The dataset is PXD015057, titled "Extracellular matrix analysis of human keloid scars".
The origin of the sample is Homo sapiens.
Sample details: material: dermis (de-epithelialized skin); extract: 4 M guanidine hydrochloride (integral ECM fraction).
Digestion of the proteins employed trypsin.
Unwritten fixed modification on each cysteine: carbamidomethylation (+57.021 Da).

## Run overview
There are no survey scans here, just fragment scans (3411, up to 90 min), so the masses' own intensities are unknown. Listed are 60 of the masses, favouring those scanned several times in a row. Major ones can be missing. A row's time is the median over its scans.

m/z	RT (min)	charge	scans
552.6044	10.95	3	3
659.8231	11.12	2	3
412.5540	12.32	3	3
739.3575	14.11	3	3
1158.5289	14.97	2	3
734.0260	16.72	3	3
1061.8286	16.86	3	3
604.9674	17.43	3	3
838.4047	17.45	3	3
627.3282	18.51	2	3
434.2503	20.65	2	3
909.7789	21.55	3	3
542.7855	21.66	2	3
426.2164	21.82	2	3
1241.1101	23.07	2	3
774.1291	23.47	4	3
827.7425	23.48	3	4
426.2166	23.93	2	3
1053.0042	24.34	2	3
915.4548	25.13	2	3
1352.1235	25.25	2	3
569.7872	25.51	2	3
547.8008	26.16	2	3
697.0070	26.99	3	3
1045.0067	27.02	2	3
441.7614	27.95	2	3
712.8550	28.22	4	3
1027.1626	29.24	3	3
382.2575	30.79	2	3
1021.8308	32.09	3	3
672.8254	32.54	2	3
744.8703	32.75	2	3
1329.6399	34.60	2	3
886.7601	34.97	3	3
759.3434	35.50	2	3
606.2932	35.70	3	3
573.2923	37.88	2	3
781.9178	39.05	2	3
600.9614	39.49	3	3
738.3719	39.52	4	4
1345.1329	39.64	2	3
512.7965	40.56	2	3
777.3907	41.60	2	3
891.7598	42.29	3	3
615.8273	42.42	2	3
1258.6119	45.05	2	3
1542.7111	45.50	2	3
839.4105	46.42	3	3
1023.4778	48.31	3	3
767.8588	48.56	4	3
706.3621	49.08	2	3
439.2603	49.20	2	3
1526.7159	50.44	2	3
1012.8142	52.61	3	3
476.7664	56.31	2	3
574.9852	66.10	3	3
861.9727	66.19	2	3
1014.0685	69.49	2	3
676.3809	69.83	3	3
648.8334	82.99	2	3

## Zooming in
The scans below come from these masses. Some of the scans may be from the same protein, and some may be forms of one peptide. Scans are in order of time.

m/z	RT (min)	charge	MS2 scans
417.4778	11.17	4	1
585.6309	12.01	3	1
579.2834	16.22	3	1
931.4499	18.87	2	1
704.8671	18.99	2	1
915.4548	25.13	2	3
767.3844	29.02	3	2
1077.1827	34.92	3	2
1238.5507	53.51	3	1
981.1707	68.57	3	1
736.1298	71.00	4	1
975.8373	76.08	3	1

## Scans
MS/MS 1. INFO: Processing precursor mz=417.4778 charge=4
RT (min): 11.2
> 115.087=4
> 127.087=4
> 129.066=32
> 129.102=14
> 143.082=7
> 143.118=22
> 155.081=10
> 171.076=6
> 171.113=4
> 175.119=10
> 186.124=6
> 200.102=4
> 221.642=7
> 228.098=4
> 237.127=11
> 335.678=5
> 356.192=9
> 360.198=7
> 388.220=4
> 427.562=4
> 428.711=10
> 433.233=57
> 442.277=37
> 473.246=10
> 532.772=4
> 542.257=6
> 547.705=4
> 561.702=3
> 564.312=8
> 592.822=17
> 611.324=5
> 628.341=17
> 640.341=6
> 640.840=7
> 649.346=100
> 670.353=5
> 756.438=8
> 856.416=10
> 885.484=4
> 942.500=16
Labelled peaks: y1 at 175.12, y4 at 442.28, y4++ at 221.64, y6 at 628.34, y7 at 756.44, y8 at 885.48, y9 at 942.50, y11++ at 564.31, y12++ at 592.82, y13++ at 649.35, y13+++ at 433.23, b2 at 129.07, b3 at 200.10, y13-H2O++ at 640.34, y13-NH3++ at 640.84, int AA-CO at 115.09, int PG-CO at 127.09, int AA at 143.08, int GI-CO at 143.12, int PG at 155.08, int P[+15.9949]G at 171.08, int GI at 171.11, int GK at 186.12, int P[+15.9949]GG at 228.10, int P[+15.9949]GGK at 356.19, int P[+15.9949]GGKGE at 542.26
Potential peptides: {"GAAGIP[+15.9949]GGKGEKGEPGLR": "90%"}
Protein: Collagen alpha-2(I) chain (COL1A2, P08123)

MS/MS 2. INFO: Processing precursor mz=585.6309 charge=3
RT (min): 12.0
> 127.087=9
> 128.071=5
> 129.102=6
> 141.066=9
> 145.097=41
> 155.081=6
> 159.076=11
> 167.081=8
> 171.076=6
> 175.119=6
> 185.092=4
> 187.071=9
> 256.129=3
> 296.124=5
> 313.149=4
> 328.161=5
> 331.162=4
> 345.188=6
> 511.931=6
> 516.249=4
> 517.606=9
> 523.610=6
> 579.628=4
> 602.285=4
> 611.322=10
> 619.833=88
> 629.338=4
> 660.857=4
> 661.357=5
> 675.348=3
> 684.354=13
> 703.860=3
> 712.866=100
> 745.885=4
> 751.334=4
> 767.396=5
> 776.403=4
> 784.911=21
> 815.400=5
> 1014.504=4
Labelled peaks: -
Potential peptides: unknown

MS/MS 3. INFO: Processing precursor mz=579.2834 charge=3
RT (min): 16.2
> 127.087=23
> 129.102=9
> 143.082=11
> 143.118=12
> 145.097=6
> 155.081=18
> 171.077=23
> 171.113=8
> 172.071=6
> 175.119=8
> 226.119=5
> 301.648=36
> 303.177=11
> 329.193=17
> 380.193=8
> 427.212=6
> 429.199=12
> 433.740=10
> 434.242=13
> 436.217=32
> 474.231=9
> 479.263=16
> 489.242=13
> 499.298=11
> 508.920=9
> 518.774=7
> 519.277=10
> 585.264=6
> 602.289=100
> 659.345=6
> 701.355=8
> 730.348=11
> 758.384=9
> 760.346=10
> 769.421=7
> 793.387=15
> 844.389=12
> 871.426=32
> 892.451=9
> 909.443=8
Labelled peaks: y1 at 175.12, y3 at 303.18, y5 at 489.24, y6 at 602.29, y6++ at 301.65, y8 at 730.35, y9 at 844.39, b2 at 155.08, b5 at 380.19, b6 at 479.26, b10 at 793.39, b11 at 892.45, y6-NH3 at 585.26, a2 at 127.09, int P[+15.9949]G-CO at 143.08, int AV-CO at 143.12, int P[+15.9949]G at 171.08, int AV at 171.11, int NG at 172.07, int PGA at 226.12
Potential peptides: {"GPPGAVGSP[+15.9949]GVNGAP[+15.9949]GEAGR": "70%"}
Protein: Collagen alpha-2(I) chain (COL1A2, P08123), if the peptide is right

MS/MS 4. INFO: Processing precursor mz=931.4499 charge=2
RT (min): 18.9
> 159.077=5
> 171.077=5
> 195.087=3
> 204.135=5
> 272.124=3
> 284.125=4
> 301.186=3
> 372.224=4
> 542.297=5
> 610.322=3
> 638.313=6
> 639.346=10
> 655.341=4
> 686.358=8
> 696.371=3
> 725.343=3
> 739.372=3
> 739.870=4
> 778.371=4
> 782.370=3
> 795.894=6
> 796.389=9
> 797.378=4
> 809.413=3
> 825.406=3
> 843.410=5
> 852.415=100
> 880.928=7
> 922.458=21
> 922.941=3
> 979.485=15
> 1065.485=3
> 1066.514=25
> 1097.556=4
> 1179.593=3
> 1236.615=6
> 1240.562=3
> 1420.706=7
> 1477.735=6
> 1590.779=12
Labelled peaks: y2 at 204.14, y4 at 372.22, y6 at 542.30, y7 at 639.35, y8 at 696.37, y9 at 809.41, y10 at 922.46, y11 at 979.49, y12 at 1066.51, y13 at 1179.59, y14 at 1236.62, y16 at 1420.71, y17 at 1477.74, y17++ at 739.37, y18 at 1590.78, y18++ at 795.89, y19++ at 852.42, y20++ at 880.93, b2 at 159.08, b3 at 272.12, b9 at 796.39, y19-H2O++ at 843.41, b9-H2O at 778.37, p-NH3++ at 922.94, int GP[+15.9949] at 171.08, int GP[+15.9949]P[+15.9949] at 284.13, y17++ M+1 at 739.87
Potential peptides: {"TGP[+15.9949]P[+15.9949]GPSGISGP[+15.9949]P[+15.9949]GPP[+15.9949]GPAGK": "65%", "TGP[+15.9949]P[+15.9949]GPSGISGPP[+15.9949]GP[+15.9949]P[+15.9949]GPAGK": "5%"}
Protein: Collagen alpha-2(I) chain (COL1A2, P08123), if the peptide is right

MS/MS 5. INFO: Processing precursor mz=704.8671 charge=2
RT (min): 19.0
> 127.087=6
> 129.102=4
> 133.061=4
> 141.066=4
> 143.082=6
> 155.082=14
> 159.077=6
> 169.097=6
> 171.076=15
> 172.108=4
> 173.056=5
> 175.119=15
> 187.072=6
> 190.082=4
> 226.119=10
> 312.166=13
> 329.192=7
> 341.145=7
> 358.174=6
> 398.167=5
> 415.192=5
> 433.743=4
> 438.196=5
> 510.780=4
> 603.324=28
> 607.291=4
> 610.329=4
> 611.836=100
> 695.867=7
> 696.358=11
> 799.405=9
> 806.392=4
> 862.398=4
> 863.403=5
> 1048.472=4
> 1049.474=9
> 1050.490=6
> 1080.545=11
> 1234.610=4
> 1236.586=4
Labelled peaks: y1 at 175.12, y3 at 329.19, y8 at 799.41, y12++ at 611.84, b2 at 187.07, b4 at 341.15, b6 at 610.33, b11 at 1080.55, b13 at 1234.61, y3-NH3 at 312.17, y12-NH3++ at 603.32, a2 at 159.08, p-H2O++ at 695.87, p-NH3++ at 696.36, int PG-CO at 127.09, int PG at 155.08
Potential peptides: {"GEPGLRGEIGNPGR": "90%"}
Protein: Collagen alpha-2(I) chain (COL1A2, P08123)

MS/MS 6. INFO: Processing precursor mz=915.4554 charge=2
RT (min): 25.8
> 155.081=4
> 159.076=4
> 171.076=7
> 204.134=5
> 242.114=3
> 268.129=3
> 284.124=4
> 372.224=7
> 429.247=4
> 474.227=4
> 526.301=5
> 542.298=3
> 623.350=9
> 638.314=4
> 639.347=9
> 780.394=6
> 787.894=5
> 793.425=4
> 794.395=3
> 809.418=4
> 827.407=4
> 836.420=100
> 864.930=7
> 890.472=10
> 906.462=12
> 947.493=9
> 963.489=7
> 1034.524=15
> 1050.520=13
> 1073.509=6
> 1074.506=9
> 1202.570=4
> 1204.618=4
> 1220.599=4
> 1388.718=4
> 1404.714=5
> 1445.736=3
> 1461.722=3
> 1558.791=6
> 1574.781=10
Labelled peaks: y2 at 204.13, y4 at 372.22, y5 at 429.25, y6 at 542.30, y7 at 639.35, y9 at 809.42, y10 at 906.46, y11 at 963.49, y12 at 1050.52, y16 at 1404.71, y17 at 1461.72, y18 at 1574.78, y18++ at 787.89, y19++ at 836.42, y20++ at 864.93, b2 at 159.08, b9 at 780.39, y19-H2O++ at 827.41, int GP at 155.08, int P[+15.9949]G at 171.08, int GPS at 242.11, int GPP[+15.9949] at 268.13
Potential peptides: {"TGPP[+15.9949]GPSGISGPP[+15.9949]GPP[+15.9949]GPAGK": "55%", "TGPP[+15.9949]GPSGISGPP[+15.9949]GP[+15.9949]PGPAGK": "10%"}
Protein: Collagen alpha-2(I) chain (COL1A2, P08123), if the peptide is right

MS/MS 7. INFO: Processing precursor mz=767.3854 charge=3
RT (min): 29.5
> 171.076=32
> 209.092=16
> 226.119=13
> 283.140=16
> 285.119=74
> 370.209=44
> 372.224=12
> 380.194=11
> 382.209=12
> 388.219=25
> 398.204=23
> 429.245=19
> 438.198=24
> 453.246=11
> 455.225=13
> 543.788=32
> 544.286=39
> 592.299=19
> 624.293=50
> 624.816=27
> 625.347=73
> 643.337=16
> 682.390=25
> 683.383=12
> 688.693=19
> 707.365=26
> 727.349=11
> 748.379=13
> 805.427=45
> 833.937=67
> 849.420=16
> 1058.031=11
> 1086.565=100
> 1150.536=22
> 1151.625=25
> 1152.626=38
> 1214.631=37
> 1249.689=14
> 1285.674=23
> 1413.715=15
Labelled peaks: y4 at 372.22, y5 at 429.25, y8 at 682.39, y12 at 1086.57, y12++ at 543.79, y14 at 1214.63, y15 at 1285.67, y15++ at 643.34, y17 at 1413.72, y17++ at 707.37, y18-NH3++ at 748.38, int GPA at 226.12, int GPAG at 283.14, int P[+15.9949]GN at 285.12, int P[+15.9949]GNI at 398.20, int P[+15.9949]GNIG at 455.23, y12++ M+1 at 544.29
Potential peptides: {"GYP[+15.9949]GNIGP[+15.9949]VGAAGAP[+15.9949]GPHGPVGPAGK": "30%"}
Protein: Collagen alpha-2(I) chain (COL1A2, P08123), if the peptide is right

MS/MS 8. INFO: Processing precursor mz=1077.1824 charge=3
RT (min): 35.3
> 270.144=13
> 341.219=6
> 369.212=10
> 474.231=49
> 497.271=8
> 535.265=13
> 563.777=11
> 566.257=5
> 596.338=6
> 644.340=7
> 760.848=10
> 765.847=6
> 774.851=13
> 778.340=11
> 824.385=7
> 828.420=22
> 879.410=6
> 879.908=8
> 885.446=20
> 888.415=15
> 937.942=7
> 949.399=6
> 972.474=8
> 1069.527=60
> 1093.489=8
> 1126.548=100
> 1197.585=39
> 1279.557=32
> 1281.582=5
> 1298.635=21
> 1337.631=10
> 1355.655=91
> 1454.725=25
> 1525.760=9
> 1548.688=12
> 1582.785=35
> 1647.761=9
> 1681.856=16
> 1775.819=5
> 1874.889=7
Labelled peaks: y4 at 474.23, y6 at 644.34, y8 at 828.42, y9 at 885.45, y10 at 972.47, y11 at 1069.53, y11++ at 535.27, y12 at 1126.55, y12++ at 563.78, y13 at 1197.59, y14 at 1298.64, y15 at 1355.66, y16 at 1454.73, y17 at 1525.76, y18 at 1582.79, y19 at 1681.86, b7 at 566.26, b12 at 1093.49, b14 at 1279.56, b17 at 1548.69, b17++ at 774.85, b18 at 1647.76, b18++ at 824.39, b20 at 1775.82, b20++ at 888.42, b21 at 1874.89, b21++ at 937.94, b17-H2O++ at 765.85, b20-H2O++ at 879.41, b20-NH3++ at 879.91, int P[+15.9949]GV at 270.14, int P[+15.9949]GVV at 369.21, int P[+15.9949]GVVGA at 497.27
Potential peptides: {"GPSGPP[+15.9949]GP[+15.9949]DGNKGEP[+15.9949]GVVGAVGTAGPSGPSGLP[+15.9949]GER": "25%"}
Protein: Collagen alpha-2(I) chain (COL1A2, P08123), if the peptide is right

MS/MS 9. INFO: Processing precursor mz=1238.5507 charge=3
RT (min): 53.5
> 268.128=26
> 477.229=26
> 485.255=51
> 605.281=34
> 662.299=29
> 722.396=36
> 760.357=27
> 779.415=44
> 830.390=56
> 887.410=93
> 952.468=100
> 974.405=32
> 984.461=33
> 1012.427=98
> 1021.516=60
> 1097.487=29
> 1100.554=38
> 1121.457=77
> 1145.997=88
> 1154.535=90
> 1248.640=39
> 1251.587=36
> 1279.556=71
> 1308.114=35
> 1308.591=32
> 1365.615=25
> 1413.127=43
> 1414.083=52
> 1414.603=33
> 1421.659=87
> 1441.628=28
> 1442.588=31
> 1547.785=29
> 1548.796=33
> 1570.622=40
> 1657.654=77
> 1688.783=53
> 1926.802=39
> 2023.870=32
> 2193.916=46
Labelled peaks: y3 at 485.26, y27++ at 1365.62, b5 at 477.23, b6 at 605.28, b7 at 662.30, b9 at 830.39, b10 at 887.41, b11 at 984.46, b13 at 1154.54, b14 at 1251.59, b16 at 1421.66, b19 at 1688.78, y8-H2O at 974.41, y9-H2O at 1121.46, y14-H2O at 1570.62, y15-H2O at 1657.65, b29-NH3++ at 1279.56, int GPP[+15.9949] at 268.13
Potential peptides: {"GPQGHQGPAGPP[+15.9949]GPP[+15.9949]GPP[+15.9949]GPPGVSGGGYDFGYDGDFYR": "30%", "GPQGHQGPAGPP[+15.9949]GPP[+15.9949]GPPGPP[+15.9949]GVSGGGYDFGYDGDFYR": "5%"}
Protein: Collagen alpha-2(I) chain (COL1A2, P08123), if the peptide is right

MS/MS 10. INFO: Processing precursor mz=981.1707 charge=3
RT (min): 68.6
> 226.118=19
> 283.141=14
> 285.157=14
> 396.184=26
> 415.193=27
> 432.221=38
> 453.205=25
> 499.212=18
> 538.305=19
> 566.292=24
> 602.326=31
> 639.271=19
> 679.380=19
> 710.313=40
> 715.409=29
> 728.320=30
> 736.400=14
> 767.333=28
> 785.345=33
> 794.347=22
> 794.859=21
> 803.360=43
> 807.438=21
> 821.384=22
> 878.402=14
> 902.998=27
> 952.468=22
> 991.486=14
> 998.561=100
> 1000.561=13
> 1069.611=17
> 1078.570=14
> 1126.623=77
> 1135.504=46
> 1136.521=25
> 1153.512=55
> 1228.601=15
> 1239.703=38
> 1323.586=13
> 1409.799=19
Labelled peaks: y4 at 432.22, y6 at 602.33, y7 at 715.41, y10 at 998.56, y11 at 1069.61, y12 at 1126.62, y13 at 1239.70, y15 at 1409.80, b6 at 499.21, b9 at 728.32, b10 at 785.35, b14 at 1153.51, y4-NH3 at 415.19, b8-H2O at 639.27, b9-H2O at 710.31, b10-H2O at 767.33, b14-H2O at 1135.50, int PQ at 226.12, int GPQ at 283.14
Potential peptides: {"GPSGEAGTAGPP[+15.9949]GTPGPQGLLGAP[+15.9949]GILGLP[+15.9949]GSR": "25%", "GPSGEAGTAGPPGTP[+15.9949]GPQGLLGAP[+15.9949]GILGLP[+15.9949]GSR": "10%"}
Protein: Collagen alpha-2(I) chain (COL1A2, P08123), if the peptide is right

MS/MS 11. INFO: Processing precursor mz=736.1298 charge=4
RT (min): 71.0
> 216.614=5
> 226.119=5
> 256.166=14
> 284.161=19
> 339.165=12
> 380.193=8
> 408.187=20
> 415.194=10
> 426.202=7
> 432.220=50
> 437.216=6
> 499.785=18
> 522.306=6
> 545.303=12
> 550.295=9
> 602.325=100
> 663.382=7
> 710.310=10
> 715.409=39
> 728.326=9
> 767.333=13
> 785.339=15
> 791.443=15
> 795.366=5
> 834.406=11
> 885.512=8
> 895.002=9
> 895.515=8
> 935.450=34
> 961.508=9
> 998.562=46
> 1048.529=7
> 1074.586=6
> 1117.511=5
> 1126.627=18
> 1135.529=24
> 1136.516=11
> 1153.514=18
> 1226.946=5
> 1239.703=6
Labelled peaks: y4 at 432.22, y4++ at 216.61, y5 at 545.30, y6 at 602.33, y7 at 715.41, y9 at 885.51, y10 at 998.56, y10++ at 499.79, y12 at 1126.63, y13 at 1239.70, y19++ at 895.00, b9 at 728.33, b10 at 785.34, b14 at 1153.51, y4-NH3 at 415.19, b9-H2O at 710.31, b10-H2O at 767.33, int PQ at 226.12, int P[+15.9949]GI at 284.16, int AGPP[+15.9949] at 339.17, int PGPQ at 380.19, int PGPQG at 437.22, int PGPQGL at 550.30
Potential peptides: {"GPSGEAGTAGPP[+15.9949]GTPGPQGLLGAP[+15.9949]GILGLP[+15.9949]GSR": "35%"}
Protein: Collagen alpha-2(I) chain (COL1A2, P08123), if the peptide is right

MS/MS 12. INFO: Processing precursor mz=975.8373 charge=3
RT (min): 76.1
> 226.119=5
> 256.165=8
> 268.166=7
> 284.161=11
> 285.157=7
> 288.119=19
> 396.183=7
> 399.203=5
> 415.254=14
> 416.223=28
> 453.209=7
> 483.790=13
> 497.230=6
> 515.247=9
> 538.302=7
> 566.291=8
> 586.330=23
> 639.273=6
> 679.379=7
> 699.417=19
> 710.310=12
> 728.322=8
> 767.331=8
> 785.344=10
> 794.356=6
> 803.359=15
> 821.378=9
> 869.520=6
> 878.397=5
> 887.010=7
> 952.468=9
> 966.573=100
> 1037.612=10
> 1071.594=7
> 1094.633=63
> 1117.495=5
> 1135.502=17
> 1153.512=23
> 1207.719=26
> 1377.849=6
Labelled peaks: y4 at 416.22, y6 at 586.33, y7 at 699.42, y9 at 869.52, y10 at 966.57, y10++ at 483.79, y11 at 1037.61, y12 at 1094.63, y13 at 1207.72, y19++ at 887.01, b9 at 728.32, b10 at 785.34, b14 at 1153.51, y4-NH3 at 399.20, y6-NH3++ at 285.16, b8-H2O at 639.27, b9-H2O at 710.31, b10-H2O at 767.33, b14-H2O at 1135.50, int PQ at 226.12, int PGI at 268.17, int P[+15.9949]GPQG at 453.21, int P[+15.9949]GPQGL at 566.29
Potential peptides: {"GPSGEAGTAGPP[+15.9949]GTP[+15.9949]GPQGLLGAPGILGLPGSR": "35%"}
Protein: Collagen alpha-2(I) chain (COL1A2, P08123), if the peptide is right

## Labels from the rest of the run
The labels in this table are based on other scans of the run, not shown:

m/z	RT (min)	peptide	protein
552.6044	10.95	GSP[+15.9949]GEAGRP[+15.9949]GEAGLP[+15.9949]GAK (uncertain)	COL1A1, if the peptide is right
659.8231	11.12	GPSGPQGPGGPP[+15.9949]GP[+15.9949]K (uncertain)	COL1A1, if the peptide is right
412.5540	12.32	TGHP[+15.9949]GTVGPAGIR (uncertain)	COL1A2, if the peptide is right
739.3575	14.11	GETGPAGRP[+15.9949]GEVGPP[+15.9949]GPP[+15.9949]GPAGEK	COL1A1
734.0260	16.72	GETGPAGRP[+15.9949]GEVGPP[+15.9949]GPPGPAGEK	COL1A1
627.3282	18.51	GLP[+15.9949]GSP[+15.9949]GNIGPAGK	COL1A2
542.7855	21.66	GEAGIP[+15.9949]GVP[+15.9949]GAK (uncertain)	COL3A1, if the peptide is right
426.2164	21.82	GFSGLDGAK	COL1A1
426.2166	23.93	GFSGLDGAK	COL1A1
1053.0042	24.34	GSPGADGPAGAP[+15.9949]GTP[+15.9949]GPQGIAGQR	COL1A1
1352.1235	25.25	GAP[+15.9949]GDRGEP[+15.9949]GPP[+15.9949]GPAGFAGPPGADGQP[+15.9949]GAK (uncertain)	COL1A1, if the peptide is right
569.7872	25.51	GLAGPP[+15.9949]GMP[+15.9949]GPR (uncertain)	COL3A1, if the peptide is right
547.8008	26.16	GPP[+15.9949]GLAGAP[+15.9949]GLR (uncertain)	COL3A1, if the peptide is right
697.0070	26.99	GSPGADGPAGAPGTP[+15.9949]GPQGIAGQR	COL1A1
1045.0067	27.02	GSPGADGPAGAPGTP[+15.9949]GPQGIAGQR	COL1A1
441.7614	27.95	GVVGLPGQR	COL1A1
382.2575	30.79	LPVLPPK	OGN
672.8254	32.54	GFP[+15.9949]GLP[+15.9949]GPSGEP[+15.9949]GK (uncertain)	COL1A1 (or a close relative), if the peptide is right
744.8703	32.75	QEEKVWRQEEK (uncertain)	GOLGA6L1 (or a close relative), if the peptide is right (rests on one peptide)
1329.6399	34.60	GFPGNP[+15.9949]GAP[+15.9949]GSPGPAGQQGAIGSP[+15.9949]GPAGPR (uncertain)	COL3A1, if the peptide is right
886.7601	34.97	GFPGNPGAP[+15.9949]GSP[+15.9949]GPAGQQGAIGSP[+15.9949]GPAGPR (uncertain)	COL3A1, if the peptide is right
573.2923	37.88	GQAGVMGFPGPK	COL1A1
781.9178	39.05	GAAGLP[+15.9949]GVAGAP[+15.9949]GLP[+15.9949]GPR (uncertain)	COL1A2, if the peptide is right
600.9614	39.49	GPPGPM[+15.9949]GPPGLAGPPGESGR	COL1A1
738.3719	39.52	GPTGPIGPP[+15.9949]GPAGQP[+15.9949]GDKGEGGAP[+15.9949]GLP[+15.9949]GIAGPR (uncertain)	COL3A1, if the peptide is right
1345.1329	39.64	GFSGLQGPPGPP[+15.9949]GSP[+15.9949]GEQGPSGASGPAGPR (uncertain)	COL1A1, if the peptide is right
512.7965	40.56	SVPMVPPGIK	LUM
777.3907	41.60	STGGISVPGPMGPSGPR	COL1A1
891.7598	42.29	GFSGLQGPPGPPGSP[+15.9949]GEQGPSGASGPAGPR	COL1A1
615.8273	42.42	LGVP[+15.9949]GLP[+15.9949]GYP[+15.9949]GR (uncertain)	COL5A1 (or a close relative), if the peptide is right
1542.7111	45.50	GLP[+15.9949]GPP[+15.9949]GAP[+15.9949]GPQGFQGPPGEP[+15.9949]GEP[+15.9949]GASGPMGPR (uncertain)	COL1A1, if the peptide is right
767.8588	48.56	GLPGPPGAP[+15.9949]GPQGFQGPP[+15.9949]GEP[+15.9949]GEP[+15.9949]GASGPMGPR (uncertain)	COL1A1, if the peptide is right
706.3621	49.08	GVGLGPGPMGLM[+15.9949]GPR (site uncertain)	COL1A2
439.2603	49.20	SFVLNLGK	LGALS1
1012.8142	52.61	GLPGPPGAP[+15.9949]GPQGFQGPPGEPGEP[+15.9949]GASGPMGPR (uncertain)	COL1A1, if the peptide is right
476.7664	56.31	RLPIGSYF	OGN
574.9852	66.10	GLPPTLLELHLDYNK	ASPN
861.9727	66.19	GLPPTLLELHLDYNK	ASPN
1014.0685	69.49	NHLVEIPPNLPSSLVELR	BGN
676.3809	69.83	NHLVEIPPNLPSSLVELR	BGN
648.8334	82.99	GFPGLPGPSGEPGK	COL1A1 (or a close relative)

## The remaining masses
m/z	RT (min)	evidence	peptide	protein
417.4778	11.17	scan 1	GAAGIP[+15.9949]GGKGEKGEPGLR	COL1A2
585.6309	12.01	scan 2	no label	-
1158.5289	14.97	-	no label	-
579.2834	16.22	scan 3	GPPGAVGSP[+15.9949]GVNGAP[+15.9949]GEAGR (uncertain)	COL1A2, if the peptide is right
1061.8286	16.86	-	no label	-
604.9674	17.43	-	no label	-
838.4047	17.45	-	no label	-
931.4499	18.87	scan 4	TGP[+15.9949]P[+15.9949]GPSGISGP[+15.9949]P[+15.9949]GPP[+15.9949]GPAGK (uncertain)	COL1A2, if the peptide is right
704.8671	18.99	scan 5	GEPGLRGEIGNPGR	COL1A2
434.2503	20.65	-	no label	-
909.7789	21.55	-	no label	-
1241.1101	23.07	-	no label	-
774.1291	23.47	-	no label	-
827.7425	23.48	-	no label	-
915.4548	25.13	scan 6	TGPP[+15.9949]GPSGISGPP[+15.9949]GPP[+15.9949]GPAGK (uncertain)	COL1A2, if the peptide is right
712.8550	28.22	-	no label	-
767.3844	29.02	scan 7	GYP[+15.9949]GNIGP[+15.9949]VGAAGAP[+15.9949]GPHGPVGPAGK (only a guess)	COL1A2, if the peptide is right
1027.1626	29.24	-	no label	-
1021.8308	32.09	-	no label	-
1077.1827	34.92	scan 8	GPSGPP[+15.9949]GP[+15.9949]DGNKGEP[+15.9949]GVVGAVGTAGPSGPSGLP[+15.9949]GER (only a guess)	COL1A2, if the peptide is right
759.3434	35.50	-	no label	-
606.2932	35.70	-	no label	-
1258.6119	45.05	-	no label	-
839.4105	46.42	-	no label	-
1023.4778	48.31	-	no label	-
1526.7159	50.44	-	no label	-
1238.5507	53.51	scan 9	GPQGHQGPAGPP[+15.9949]GPP[+15.9949]GPP[+15.9949]GPPGVSGGGYDFGYDGDFYR (only a guess)	COL1A2, if the peptide is right
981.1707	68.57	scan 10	GPSGEAGTAGPP[+15.9949]GTPGPQGLLGAP[+15.9949]GILGLP[+15.9949]GSR (only a guess)	COL1A2, if the peptide is right
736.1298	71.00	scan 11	GPSGEAGTAGPP[+15.9949]GTPGPQGLLGAP[+15.9949]GILGLP[+15.9949]GSR (only a guess)	COL1A2, if the peptide is right
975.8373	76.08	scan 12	GPSGEAGTAGPP[+15.9949]GTP[+15.9949]GPQGLLGAPGILGLPGSR (only a guess)	COL1A2, if the peptide is right

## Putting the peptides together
- Scans 1 and 5: 2 peptides of Collagen alpha-2(I) chain (COL1A2, P08123). These scans cover residues 646-671 of its 1366 residues. Scans 3, 4, 6, 7, 8, 9, 10, 11 and 12 may belong here too.